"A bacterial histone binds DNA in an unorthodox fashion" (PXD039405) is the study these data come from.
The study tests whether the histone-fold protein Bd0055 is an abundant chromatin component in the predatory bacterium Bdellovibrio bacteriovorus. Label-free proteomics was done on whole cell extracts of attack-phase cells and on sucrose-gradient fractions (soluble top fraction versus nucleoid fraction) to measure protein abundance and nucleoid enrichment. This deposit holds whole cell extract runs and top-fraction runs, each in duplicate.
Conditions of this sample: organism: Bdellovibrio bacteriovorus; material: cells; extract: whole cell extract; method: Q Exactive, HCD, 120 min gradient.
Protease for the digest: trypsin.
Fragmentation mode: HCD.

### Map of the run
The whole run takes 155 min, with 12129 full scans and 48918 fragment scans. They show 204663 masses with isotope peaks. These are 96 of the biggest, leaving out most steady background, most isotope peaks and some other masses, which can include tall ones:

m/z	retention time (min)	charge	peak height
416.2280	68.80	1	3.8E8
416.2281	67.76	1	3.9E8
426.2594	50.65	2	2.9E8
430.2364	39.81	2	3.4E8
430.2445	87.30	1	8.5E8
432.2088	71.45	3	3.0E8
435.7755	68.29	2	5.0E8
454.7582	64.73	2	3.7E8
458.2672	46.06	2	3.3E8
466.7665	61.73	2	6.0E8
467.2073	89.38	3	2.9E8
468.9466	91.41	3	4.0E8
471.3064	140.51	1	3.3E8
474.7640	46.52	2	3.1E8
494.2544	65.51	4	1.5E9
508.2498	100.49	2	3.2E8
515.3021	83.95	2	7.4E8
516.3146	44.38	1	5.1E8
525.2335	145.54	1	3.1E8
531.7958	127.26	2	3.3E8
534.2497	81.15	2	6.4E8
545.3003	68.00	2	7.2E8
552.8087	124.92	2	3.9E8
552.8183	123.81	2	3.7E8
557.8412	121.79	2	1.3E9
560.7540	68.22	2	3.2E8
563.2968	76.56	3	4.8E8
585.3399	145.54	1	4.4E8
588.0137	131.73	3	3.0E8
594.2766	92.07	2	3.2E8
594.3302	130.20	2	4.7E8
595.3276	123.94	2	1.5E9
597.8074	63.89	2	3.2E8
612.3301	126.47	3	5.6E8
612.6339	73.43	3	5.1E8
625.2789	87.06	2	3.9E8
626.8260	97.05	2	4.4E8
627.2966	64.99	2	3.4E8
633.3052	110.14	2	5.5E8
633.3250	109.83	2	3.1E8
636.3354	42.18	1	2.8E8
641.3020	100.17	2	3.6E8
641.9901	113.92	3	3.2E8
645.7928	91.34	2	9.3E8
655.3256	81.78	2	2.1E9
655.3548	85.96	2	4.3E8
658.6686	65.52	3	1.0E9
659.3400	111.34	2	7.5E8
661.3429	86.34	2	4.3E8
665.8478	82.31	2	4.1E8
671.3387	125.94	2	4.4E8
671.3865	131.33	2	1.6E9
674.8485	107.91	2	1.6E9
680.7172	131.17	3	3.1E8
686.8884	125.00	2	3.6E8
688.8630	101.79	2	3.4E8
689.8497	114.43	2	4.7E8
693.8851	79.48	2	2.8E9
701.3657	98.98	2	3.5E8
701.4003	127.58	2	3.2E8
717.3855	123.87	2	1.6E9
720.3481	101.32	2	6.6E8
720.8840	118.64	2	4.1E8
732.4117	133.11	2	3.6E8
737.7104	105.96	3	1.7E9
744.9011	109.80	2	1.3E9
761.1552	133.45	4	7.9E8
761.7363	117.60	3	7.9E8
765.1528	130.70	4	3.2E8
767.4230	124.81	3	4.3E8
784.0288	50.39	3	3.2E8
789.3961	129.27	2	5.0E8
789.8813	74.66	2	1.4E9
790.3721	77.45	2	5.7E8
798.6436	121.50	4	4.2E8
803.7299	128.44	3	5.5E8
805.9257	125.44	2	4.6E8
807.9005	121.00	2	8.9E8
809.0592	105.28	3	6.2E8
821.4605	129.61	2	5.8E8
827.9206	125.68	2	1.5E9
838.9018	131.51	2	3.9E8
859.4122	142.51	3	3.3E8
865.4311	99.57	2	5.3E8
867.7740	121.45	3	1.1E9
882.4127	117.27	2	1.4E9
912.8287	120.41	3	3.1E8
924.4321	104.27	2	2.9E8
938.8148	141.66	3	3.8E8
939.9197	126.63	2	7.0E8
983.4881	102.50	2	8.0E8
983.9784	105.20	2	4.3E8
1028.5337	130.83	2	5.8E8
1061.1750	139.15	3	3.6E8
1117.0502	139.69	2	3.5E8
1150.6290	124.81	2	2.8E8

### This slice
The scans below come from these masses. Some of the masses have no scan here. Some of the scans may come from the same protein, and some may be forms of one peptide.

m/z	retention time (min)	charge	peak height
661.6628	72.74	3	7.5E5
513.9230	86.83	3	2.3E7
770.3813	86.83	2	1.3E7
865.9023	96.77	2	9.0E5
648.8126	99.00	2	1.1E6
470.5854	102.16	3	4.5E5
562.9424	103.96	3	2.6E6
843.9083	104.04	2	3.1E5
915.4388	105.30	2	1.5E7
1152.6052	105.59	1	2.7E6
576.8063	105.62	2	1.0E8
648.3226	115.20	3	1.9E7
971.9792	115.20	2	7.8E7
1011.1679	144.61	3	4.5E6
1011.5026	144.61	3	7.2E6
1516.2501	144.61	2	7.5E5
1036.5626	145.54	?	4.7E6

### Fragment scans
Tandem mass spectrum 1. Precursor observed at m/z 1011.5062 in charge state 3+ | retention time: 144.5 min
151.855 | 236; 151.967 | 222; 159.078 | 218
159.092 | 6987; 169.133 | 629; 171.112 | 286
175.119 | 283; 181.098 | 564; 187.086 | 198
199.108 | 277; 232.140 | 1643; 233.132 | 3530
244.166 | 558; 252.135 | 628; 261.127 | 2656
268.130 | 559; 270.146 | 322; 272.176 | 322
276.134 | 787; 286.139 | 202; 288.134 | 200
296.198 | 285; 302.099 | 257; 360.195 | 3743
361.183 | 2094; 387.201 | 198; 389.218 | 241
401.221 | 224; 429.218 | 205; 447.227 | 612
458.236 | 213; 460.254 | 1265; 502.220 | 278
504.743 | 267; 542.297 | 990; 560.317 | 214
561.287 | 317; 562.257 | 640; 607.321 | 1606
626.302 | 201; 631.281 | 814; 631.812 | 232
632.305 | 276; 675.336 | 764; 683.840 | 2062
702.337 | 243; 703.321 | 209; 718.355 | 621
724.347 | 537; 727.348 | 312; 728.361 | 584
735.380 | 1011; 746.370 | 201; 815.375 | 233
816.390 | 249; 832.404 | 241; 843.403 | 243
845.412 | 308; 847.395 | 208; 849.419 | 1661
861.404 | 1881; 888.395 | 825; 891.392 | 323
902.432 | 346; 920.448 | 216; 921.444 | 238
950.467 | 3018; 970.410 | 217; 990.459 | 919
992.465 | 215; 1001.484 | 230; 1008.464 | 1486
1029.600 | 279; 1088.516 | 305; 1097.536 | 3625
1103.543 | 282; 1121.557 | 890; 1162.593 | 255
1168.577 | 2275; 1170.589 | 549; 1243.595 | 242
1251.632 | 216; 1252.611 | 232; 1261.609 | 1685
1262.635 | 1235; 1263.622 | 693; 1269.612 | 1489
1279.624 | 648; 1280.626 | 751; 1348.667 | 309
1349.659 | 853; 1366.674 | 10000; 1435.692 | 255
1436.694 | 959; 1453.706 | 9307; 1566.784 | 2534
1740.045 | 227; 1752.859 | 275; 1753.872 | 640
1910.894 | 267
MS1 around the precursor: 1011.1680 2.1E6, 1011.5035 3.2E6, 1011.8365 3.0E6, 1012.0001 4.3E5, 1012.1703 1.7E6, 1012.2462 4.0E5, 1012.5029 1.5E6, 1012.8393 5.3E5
Explained peaks: 175.119 = y(1) +R, 232.140 = y(2) +G, 361.183 = y(3) +E, 181.098 = y(3)++, 460.254 = y(4) +V, 607.321 = y(5) +F, 735.380 = y(6) +Q, 849.419 = y(7) +N, 950.467 = y(8) +T, 1097.536 = y(9) +F, 1168.577 = y(10) +A, 1269.612 = y(11) +T, 1366.674 = y(12) +P, 683.840 = y(12)++, 1453.706 = y(13) +S, 727.348 = y(13)++, 1566.784 = y(14) +I, 1752.859 = y(15) +W, 261.127 = b(2) +M(ox)I, 360.195 = b(3) +V, 447.227 = b(4) +S, 560.317 = b(5) +I, 675.336 = b(6) +D, 746.370 = b(7) +A, 861.404 = b(8) +D, 1008.464 = b(9) +F, 1121.557 = b(10) +L, 1279.624 = b(12) +GT, 718.355 = y(6)-NH3, 832.404 = y(7)-NH3, 1251.632 = y(11)-H2O, 1252.611 = y(11)-NH3, 626.302 = y(11)-H2O++, 1348.667 = y(12)-H2O, 1349.659 = y(12)-NH3, 1435.692 = y(13)-H2O, 1436.694 = y(13)-NH3, 296.198 = b(3)-CH4SO, 429.218 = b(4)-H2O, 542.297 = b(5)-H2O, 728.361 = b(7)-H2O, 843.403 = b(8)-H2O, 990.459 = b(9)-H2O, 1103.543 = b(10)-H2O, 1261.609 = b(12)-H2O, 233.132 = a(2), 159.078 = GT internal, 171.112 = LG internal, 199.108 = PT internal, 252.135 = PTA-H2O internal, 268.130 = SPT-H2O internal, 270.146 = PTA internal, 276.134 = QF internal, 286.139 = SPT internal, 288.134 = TW internal, 302.099 = DAD internal, 387.201 = WIS internal, 401.221 = TWI internal, 632.305 = PTAFTN internal, 159.092 = imm(W), 1280.626 = b(12) isotope, 1753.872 = y(15) isotope
Proposed sequence: M(ox)IVSIDADFLGTWISPTAFTNQFVEGR as its M+1 isotope - 99%

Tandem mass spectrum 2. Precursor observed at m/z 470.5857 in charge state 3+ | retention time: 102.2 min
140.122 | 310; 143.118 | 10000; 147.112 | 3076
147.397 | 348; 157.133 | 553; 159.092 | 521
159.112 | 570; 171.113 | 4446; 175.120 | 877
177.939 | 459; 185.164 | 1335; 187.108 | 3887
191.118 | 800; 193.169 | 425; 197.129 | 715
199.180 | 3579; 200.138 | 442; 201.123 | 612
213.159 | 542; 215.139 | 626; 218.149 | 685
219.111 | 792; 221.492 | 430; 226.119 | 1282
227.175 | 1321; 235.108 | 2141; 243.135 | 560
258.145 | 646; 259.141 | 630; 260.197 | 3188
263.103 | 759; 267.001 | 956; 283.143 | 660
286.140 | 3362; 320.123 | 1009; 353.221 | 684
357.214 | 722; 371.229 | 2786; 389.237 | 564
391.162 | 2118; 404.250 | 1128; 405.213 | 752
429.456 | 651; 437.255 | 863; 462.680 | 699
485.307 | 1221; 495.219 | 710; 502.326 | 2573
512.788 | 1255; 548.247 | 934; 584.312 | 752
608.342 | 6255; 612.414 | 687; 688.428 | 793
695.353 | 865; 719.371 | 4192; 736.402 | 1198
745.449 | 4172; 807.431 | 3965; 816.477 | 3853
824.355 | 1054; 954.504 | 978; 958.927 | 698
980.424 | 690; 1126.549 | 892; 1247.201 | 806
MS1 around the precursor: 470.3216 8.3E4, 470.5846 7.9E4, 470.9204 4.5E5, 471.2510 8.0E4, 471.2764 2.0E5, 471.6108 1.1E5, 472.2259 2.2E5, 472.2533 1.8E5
Explained peaks: 147.112 = y(1) +K, 218.149 = y(2) +A, 404.250 = y(3) +K(cm), 608.342 = y(5) +GF, 736.402 = y(6) +Q, 807.431 = y(7) +A, 954.504 = y(8) +F, 1126.549 = y(10) +GD, 171.113 = b(2) +AV, 200.138 = y(2)-H2O, 201.123 = y(2)-NH3, 719.371 = y(6)-NH3, 143.118 = a(2), 286.140 = IGD internal, 320.123 = GDF internal, 391.162 = GDFA internal, 405.213 = FK(cm)A internal
Proposed sequence: AVIGDFAQGFK(cm)AK - 75%

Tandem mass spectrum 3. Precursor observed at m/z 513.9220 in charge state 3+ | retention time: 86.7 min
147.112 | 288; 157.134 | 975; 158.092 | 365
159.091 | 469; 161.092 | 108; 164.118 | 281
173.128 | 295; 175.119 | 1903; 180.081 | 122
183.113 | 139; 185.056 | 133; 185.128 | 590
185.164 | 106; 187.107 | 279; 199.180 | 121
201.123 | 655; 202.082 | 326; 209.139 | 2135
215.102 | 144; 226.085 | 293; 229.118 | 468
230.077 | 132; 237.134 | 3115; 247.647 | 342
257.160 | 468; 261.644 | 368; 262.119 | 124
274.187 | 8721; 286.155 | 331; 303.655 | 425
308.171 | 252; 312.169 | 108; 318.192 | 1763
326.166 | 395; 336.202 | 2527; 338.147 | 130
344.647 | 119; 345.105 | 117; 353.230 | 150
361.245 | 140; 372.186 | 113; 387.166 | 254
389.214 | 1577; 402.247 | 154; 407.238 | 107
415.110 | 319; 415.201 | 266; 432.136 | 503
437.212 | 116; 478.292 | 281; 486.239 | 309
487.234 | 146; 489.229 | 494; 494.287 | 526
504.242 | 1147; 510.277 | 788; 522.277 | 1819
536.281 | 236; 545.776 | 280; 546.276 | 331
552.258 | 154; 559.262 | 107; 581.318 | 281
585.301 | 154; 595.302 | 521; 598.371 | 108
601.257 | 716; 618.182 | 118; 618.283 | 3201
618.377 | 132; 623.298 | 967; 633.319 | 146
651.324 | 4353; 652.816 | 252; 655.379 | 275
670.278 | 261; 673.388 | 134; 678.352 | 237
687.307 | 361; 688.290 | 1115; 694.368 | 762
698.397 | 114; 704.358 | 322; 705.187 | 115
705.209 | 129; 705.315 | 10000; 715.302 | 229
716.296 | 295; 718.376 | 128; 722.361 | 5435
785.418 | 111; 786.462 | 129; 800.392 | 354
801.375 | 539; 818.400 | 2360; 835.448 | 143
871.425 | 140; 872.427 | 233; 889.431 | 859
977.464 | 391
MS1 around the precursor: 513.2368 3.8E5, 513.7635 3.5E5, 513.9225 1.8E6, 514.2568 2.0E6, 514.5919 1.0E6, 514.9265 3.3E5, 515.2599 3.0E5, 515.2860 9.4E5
Explained peaks: 175.119 = y(1) +R, 274.187 = y(2) +V, 389.214 = y(3) +D, 504.242 = y(4) +D, 618.283 = y(5) +N, 705.315 = y(6) +S, 818.400 = y(7) +L, 889.431 = y(8) +A, 237.134 = b(2) +HV, 336.202 = b(3) +V, 522.277 = b(4) +W, 261.644 = b(4)++, 651.324 = b(5) +E, 326.166 = b(5)++, 722.361 = b(6) +A, 835.448 = b(7) +L, 158.092 = y(1)-NH3, 257.160 = y(2)-NH3, 372.186 = y(3)-NH3, 601.257 = y(5)-NH3, 687.307 = y(6)-H2O, 688.290 = y(6)-NH3, 344.647 = y(6)-NH3++, 800.392 = y(7)-H2O, 801.375 = y(7)-NH3, 871.425 = y(8)-H2O, 318.192 = b(3)-H2O, 633.319 = b(5)-H2O, 209.139 = a(2), 494.287 = a(4), 694.368 = a(6), 157.134 = AL-CO internal, 173.128 = LS-CO internal, 183.113 = LS-H2O internal, 185.128 = AL internal, 187.107 = DV-CO internal, 201.123 = LS internal, 202.082 = SN internal, 215.102 = DV internal, 230.077 = ND internal, 286.155 = VW internal, 345.105 = NDD internal, 387.166 = WEA internal, 432.136 = SNDD internal, 159.091 = imm(W)
Proposed sequence: HVVWEALSNDDVR - 99%

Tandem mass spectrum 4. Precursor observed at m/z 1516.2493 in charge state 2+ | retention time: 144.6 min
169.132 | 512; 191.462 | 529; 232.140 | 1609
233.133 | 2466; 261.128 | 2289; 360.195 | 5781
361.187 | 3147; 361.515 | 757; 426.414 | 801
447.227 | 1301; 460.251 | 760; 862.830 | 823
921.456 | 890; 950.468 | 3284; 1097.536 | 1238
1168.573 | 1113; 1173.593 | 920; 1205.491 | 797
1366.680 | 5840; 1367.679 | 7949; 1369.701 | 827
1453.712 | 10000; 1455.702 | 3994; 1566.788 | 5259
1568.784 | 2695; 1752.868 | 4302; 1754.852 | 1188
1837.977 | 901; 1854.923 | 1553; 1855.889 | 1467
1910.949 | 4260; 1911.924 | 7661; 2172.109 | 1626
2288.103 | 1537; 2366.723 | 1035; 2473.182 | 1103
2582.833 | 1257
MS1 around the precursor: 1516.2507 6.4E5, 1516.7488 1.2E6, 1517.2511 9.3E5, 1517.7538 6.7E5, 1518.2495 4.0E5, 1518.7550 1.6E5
Explained peaks: 232.140 = y(2) +GR, 361.187 = y(3) +E, 460.251 = y(4) +V, 950.468 = y(8), 1097.536 = y(9) +F, 1168.573 = y(10) +A, 1366.680 = y(12) +PT, 1453.712 = y(13) +S, 1566.788 = y(14) +I, 1752.868 = y(15) +W, 1910.949 = y(17) +GT, 261.128 = b(2) +M(ox)I, 360.195 = b(3) +V, 447.227 = b(4) +S, 233.133 = a(2), 1367.679 = y(12) isotope
Proposed sequence: M(ox)IVSIDADFLGTWISPTAFTNQFVEGR - 99%

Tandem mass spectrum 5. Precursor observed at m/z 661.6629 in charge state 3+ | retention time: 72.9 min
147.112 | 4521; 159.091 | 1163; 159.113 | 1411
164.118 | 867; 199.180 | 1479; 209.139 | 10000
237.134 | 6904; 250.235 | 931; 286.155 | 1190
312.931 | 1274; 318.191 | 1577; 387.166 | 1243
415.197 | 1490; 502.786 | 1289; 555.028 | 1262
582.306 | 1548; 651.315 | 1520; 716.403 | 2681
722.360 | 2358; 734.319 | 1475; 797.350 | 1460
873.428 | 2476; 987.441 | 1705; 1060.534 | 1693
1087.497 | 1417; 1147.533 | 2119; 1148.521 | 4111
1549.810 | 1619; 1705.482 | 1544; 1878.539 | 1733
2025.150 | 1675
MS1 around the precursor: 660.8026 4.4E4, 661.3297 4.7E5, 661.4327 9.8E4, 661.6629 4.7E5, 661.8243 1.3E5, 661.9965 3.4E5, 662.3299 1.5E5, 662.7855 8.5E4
Explained peaks: 147.112 = y(1) +K, 716.403 = y(6), 1147.533 = y(10), 873.428 = y(15)++, 237.134 = b(2) +HV, 651.315 = b(5) +VWE, 722.360 = b(6) +A, 318.191 = b(3)-H2O, 209.139 = a(2), 286.155 = VW internal, 387.166 = WEA internal, 415.197 = VWE internal, 159.091 = imm(W)
Proposed sequence: HVVWEALSNDDVREGQK as its M+1 isotope - 90%

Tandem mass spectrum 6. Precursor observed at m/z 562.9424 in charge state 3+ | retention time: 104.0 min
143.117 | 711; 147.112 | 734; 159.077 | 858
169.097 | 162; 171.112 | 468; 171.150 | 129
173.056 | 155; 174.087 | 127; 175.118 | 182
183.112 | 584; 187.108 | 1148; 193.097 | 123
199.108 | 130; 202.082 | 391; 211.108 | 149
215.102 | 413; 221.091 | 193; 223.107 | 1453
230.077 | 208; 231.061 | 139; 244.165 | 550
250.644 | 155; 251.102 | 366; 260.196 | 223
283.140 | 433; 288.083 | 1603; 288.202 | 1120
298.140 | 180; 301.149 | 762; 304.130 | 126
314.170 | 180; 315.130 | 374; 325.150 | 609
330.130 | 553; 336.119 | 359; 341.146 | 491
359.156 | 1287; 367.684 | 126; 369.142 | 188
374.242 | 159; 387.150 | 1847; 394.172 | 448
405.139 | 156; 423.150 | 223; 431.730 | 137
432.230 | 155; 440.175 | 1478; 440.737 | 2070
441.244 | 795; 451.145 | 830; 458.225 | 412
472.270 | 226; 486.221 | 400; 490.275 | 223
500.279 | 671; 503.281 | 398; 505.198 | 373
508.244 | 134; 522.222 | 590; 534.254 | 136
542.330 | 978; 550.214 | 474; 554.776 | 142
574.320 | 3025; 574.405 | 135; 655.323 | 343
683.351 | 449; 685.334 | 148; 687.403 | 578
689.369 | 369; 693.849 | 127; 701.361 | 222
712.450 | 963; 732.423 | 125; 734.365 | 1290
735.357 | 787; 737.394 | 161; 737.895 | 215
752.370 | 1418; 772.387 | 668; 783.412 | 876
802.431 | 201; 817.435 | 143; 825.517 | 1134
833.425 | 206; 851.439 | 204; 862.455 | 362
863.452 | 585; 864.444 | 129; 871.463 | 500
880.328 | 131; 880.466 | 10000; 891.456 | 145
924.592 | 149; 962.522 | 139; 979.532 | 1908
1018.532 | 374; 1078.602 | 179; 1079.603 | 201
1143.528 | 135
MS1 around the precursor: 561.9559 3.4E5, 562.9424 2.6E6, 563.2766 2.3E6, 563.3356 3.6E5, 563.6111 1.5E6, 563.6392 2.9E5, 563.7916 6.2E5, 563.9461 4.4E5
Explained peaks: 147.112 = y(1) +K, 783.412 = y(6), 880.466 = y(7) +P, 440.737 = y(7)++, 979.532 = y(8) +V, 490.275 = y(8)++, 1078.602 = y(9) +V, 159.077 = b(2) +AS, 862.455 = y(7)-H2O, 431.730 = y(7)-H2O++, 304.130 = b(3)-H2O, 288.083 = GDD internal, 314.170 = DVV internal, 330.130 = DDV internal, 336.119 = YGD internal, 387.150 = GDDV internal, 423.150 = SYGD internal, 451.145 = YGDD internal, 472.270 = PAFR internal, 734.365 = PAFRFD internal, 1079.603 = y(9) isotope
Proposed sequence: ASYGDDVVPAFRFDK - 99%

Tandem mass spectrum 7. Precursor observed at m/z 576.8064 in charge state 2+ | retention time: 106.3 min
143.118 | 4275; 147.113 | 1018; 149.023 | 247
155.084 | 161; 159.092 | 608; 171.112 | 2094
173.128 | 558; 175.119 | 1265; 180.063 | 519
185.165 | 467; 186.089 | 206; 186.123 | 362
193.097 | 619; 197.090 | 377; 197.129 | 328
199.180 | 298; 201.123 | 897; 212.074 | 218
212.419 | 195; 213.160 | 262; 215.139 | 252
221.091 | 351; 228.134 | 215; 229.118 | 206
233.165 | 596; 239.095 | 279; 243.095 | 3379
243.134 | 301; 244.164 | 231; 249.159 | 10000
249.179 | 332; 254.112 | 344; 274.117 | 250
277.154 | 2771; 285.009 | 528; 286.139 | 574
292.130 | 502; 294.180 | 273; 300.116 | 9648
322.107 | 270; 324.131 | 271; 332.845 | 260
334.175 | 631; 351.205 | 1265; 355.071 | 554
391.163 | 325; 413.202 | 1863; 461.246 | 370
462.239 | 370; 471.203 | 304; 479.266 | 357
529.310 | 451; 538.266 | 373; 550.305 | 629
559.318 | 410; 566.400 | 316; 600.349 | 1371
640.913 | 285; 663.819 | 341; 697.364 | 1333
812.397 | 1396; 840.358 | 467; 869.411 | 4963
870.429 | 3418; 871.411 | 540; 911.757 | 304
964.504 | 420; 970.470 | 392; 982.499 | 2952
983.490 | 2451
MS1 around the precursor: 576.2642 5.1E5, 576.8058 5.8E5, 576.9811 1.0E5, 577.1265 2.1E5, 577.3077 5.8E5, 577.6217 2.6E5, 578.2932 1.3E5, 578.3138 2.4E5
Explained peaks: 147.113 = y(1) +K, 294.180 = y(2) +F, 351.205 = y(3) +G, 479.266 = y(4) +Q, 550.305 = y(5) +A, 697.364 = y(6) +F, 812.397 = y(7) +D, 869.411 = y(8) +G, 982.499 = y(9) +I, 171.112 = b(2) +AV, 277.154 = y(2)-NH3, 334.175 = y(3)-NH3, 462.239 = y(4)-NH3, 964.504 = y(9)-H2O, 143.118 = a(2), 286.139 = IGD internal, 391.163 = GDFA internal
Proposed sequence: AVIGDFAQGFK - 99%

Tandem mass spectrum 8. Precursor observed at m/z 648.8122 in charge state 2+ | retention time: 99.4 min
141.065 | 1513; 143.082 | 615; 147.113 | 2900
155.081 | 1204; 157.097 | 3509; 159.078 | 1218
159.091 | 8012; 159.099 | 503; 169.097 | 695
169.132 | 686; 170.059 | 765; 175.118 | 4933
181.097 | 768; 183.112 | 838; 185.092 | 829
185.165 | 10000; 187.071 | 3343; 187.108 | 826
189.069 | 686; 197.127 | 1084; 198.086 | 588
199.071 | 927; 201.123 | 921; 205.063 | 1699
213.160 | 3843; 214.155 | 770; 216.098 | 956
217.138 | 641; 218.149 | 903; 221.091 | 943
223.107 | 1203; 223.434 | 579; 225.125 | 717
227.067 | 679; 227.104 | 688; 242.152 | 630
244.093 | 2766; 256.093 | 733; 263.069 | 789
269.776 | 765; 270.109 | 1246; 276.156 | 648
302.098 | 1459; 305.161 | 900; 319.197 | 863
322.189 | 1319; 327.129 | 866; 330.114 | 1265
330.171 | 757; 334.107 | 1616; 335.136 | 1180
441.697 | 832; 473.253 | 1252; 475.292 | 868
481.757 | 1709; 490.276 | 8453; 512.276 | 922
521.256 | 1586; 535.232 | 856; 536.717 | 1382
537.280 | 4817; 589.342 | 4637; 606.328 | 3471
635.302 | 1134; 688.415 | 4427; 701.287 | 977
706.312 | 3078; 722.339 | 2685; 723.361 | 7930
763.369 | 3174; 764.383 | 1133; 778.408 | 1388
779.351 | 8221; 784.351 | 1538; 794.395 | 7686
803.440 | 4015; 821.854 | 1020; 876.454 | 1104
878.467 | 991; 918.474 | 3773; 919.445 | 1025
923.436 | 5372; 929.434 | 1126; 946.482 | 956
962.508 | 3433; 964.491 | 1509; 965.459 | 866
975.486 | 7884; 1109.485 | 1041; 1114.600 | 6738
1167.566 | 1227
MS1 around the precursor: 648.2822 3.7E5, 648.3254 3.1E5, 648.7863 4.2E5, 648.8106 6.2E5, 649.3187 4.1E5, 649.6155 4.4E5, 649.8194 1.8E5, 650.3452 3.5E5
Against scan 6, this peptide measures about 390.20 Da lighter. Shared peaks include that scan's b(2). Shifted by that mass: scan 6's y(7) to 490.276 (y(4) here), y(8) to 589.342 (y(5) here), y(9) to 688.415 (y(6) here).
Explained peaks: 175.118 = y(1) +R, 322.189 = y(2) +F, 490.276 = y(4) +PA, 589.342 = y(5) +V, 688.415 = y(6) +V, 803.440 = y(7) +D, 918.474 = y(8) +D, 975.486 = y(9) +G, 159.078 = b(2) +AS, 305.161 = y(2)-NH3, 473.253 = y(4)-NH3, 141.065 = b(2)-H2O
Proposed sequence: ASYGDDVVPAFR - 99%

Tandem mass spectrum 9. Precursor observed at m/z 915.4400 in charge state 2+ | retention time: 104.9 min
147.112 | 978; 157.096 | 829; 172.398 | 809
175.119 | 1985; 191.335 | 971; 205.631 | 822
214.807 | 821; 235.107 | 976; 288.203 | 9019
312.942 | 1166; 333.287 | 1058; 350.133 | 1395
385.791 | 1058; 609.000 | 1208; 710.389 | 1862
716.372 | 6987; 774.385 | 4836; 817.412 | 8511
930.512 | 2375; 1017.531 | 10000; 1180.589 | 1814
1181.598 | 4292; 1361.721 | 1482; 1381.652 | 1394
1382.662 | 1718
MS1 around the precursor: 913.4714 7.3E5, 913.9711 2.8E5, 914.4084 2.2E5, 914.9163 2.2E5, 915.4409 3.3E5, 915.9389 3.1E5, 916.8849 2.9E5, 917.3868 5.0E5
Explained peaks: 175.119 = y(1) +R, 288.203 = y(2) +I, 716.372 = y(7), 817.412 = y(8) +T, 930.512 = y(9) +L, 1017.531 = y(10) +S, 1180.589 = y(11) +Y, 1381.652 = y(13) +SN, 235.107 = SF internal, 350.133 = SFD internal, 1382.662 = y(13) isotope
Proposed sequence: VSFDSNYSLTGANADIR - 99%

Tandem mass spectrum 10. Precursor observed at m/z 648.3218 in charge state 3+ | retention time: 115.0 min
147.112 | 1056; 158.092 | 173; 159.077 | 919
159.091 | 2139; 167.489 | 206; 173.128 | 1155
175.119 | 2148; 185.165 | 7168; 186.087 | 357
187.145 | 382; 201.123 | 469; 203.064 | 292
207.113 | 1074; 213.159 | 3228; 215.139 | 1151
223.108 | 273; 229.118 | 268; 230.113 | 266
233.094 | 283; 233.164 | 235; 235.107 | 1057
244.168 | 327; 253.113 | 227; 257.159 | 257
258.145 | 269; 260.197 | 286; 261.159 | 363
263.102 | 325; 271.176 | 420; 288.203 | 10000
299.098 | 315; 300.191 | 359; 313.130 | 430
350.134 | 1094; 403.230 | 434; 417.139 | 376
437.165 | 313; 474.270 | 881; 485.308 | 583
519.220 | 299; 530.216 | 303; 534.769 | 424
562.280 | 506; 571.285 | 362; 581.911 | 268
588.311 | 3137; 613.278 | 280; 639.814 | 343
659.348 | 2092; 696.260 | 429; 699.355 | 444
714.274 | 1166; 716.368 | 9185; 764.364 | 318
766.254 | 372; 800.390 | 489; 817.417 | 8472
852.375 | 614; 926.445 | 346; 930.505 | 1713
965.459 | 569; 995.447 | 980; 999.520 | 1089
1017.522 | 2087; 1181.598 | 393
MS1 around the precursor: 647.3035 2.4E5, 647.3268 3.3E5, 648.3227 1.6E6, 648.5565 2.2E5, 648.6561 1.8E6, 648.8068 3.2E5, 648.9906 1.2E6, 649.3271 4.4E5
Relative to scan 9, this peptide measures about 113.08 Da heavier. Shared peaks include that scan's y(1), y(2), y(7), y(8), y(9) and y(10).
Explained peaks: 175.119 = y(1) +R, 288.203 = y(2) +I, 403.230 = y(3) +D, 474.270 = y(4) +A, 588.311 = y(5) +N, 659.348 = y(6) +A, 716.368 = y(7) +G, 817.417 = y(8) +T, 930.505 = y(9) +L, 1017.522 = y(10) +S, 213.159 = b(2) +LV, 300.191 = b(3) +S, 562.280 = b(5) +FD, 158.092 = y(1)-NH3, 271.176 = y(2)-NH3, 571.285 = y(5)-NH3, 800.390 = y(8)-NH3, 999.520 = y(10)-H2O, 995.447 = b(9)-H2O, 185.165 = a(2), 159.077 = TG internal, 173.128 = SL-CO internal, 186.087 = AN internal, 187.145 = LT-CO internal, 201.123 = SL internal, 203.064 = DS internal, 207.113 = SF-CO internal, 215.139 = LT internal, 229.118 = DI internal, 230.113 = TGA internal, 235.107 = SF internal, 263.102 = FD internal, 350.134 = SFD internal, 437.165 = SFDS internal
Proposed sequence: LVSFDSNYSLTGANADIR - 99%

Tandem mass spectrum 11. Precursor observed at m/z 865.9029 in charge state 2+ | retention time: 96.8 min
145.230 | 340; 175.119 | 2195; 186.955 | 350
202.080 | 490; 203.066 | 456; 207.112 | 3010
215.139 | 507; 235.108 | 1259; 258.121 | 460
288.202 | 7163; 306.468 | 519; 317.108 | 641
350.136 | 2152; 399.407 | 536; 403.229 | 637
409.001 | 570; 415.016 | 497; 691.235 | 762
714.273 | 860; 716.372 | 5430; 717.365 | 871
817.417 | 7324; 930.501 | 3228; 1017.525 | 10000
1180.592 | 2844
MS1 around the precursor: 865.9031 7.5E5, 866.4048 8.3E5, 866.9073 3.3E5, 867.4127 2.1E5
Compared with scan 9, this peptide measures about 99.07 Da lighter. Shared peaks include that scan's y(1), y(2), y(7), y(8), y(9), y(10) and y(11).
Explained peaks: 175.119 = y(1) +R, 288.202 = y(2) +I, 403.229 = y(3) +D, 716.372 = y(7), 817.417 = y(8) +T, 930.501 = y(9) +L, 1017.525 = y(10) +S, 1180.592 = y(11) +Y, 235.108 = b(2) +SF, 350.136 = b(3) +D, 714.273 = b(6) +SNY, 207.112 = a(2), 203.066 = DS internal, 215.139 = LT internal, 317.108 = DSN internal
Proposed sequence: SFDSNYSLTGANADIR - 99%

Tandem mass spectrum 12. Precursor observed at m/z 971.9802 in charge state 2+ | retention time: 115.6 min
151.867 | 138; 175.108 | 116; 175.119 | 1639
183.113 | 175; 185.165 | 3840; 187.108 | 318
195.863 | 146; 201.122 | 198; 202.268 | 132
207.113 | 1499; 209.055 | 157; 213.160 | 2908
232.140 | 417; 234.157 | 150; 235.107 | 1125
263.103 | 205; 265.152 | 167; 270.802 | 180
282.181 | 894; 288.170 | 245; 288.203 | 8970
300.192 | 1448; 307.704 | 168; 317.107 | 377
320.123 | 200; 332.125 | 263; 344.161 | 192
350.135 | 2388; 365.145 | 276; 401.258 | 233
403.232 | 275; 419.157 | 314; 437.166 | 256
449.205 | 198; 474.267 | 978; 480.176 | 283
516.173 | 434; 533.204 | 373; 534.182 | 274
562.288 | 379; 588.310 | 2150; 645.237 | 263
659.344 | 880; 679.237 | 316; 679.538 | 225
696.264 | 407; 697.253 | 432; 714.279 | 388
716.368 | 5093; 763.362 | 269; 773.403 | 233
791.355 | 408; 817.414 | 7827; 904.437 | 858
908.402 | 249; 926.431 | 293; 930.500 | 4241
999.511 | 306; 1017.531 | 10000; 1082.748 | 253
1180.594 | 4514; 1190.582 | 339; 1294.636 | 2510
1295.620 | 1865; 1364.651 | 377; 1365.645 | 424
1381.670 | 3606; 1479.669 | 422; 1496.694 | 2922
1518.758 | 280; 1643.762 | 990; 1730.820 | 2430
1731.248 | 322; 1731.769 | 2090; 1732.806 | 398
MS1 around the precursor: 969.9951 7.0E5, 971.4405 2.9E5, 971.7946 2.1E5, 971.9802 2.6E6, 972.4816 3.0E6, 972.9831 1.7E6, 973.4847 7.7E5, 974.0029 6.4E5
Same neutral mass as scan 10, in a different charge state. Recurring here: that scan's y(3), y(4), y(5), y(6), y(7), y(8), y(9) and y(10).
Explained peaks: 175.119 = y(1) +R, 288.203 = y(2) +I, 403.232 = y(3) +D, 474.267 = y(4) +A, 588.310 = y(5) +N, 659.344 = y(6) +A, 716.368 = y(7) +G, 817.414 = y(8) +T, 930.500 = y(9) +L, 1017.531 = y(10) +S, 1180.594 = y(11) +Y, 1294.636 = y(12) +N, 1381.670 = y(13) +S, 1496.694 = y(14) +D, 1643.762 = y(15) +F, 213.160 = b(2) +LV, 300.192 = b(3) +S, 562.288 = b(5) +FD, 763.362 = b(7) +SN, 926.431 = b(8) +Y, 1364.651 = y(13)-NH3, 1479.669 = y(14)-NH3, 282.181 = b(3)-H2O, 185.165 = a(2), 183.113 = SL-H2O internal, 187.108 = VS internal, 201.122 = SL internal, 207.113 = SF-CO internal, 235.107 = SF internal, 263.103 = FD internal, 317.107 = DSN internal, 332.125 = SFD-H2O internal, 350.135 = SFD internal, 365.145 = SNY internal, 437.166 = SFDS internal, 449.205 = VSFD internal, 480.176 = DSNY internal, 1365.645 = y(13)-NH3 isotope
Proposed sequence: LVSFDSNYSLTGANADIR - 99%

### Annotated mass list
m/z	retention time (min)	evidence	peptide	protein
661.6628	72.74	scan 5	HVVWEALSNDDVREGQK as its M+1 isotope	hmoA
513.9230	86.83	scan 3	HVVWEALSNDDVR	hmoA
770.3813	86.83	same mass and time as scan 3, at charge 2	HVVWEALSNDDVR	hmoA
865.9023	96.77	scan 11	SFDSNYSLTGANADIR	hmoA
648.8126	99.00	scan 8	ASYGDDVVPAFR	hmoA
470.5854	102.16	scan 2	AVIGDFAQGFK(cm)AK (uncertain)	hmoA, if the peptide is right
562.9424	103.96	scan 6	ASYGDDVVPAFRFDK	hmoA
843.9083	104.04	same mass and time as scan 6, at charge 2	ASYGDDVVPAFRFDK	hmoA
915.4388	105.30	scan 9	VSFDSNYSLTGANADIR	hmoA
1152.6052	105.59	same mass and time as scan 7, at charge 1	AVIGDFAQGFK	hmoA
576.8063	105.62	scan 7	AVIGDFAQGFK	hmoA
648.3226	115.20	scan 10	LVSFDSNYSLTGANADIR	hmoA
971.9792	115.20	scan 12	LVSFDSNYSLTGANADIR	hmoA
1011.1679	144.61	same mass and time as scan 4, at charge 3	M(ox)IVSIDADFLGTWISPTAFTNQFVEGR	hmoA
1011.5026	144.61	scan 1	M(ox)IVSIDADFLGTWISPTAFTNQFVEGR as its M+1 isotope	hmoA
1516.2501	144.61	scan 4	M(ox)IVSIDADFLGTWISPTAFTNQFVEGR	hmoA
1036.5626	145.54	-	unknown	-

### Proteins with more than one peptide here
- Scans 1, 3, 4, 5, 6, 7, 8, 9, 10, 11 and 12: 9 peptides of Molybdopterin oxidoreductase, iron-sulfur binding subunit (hmoA, Q6MML9). These scans cover residues 203-213, 216-247, 250-276 and 285-302 of its 1033 residues. Scan 2 may belong here too.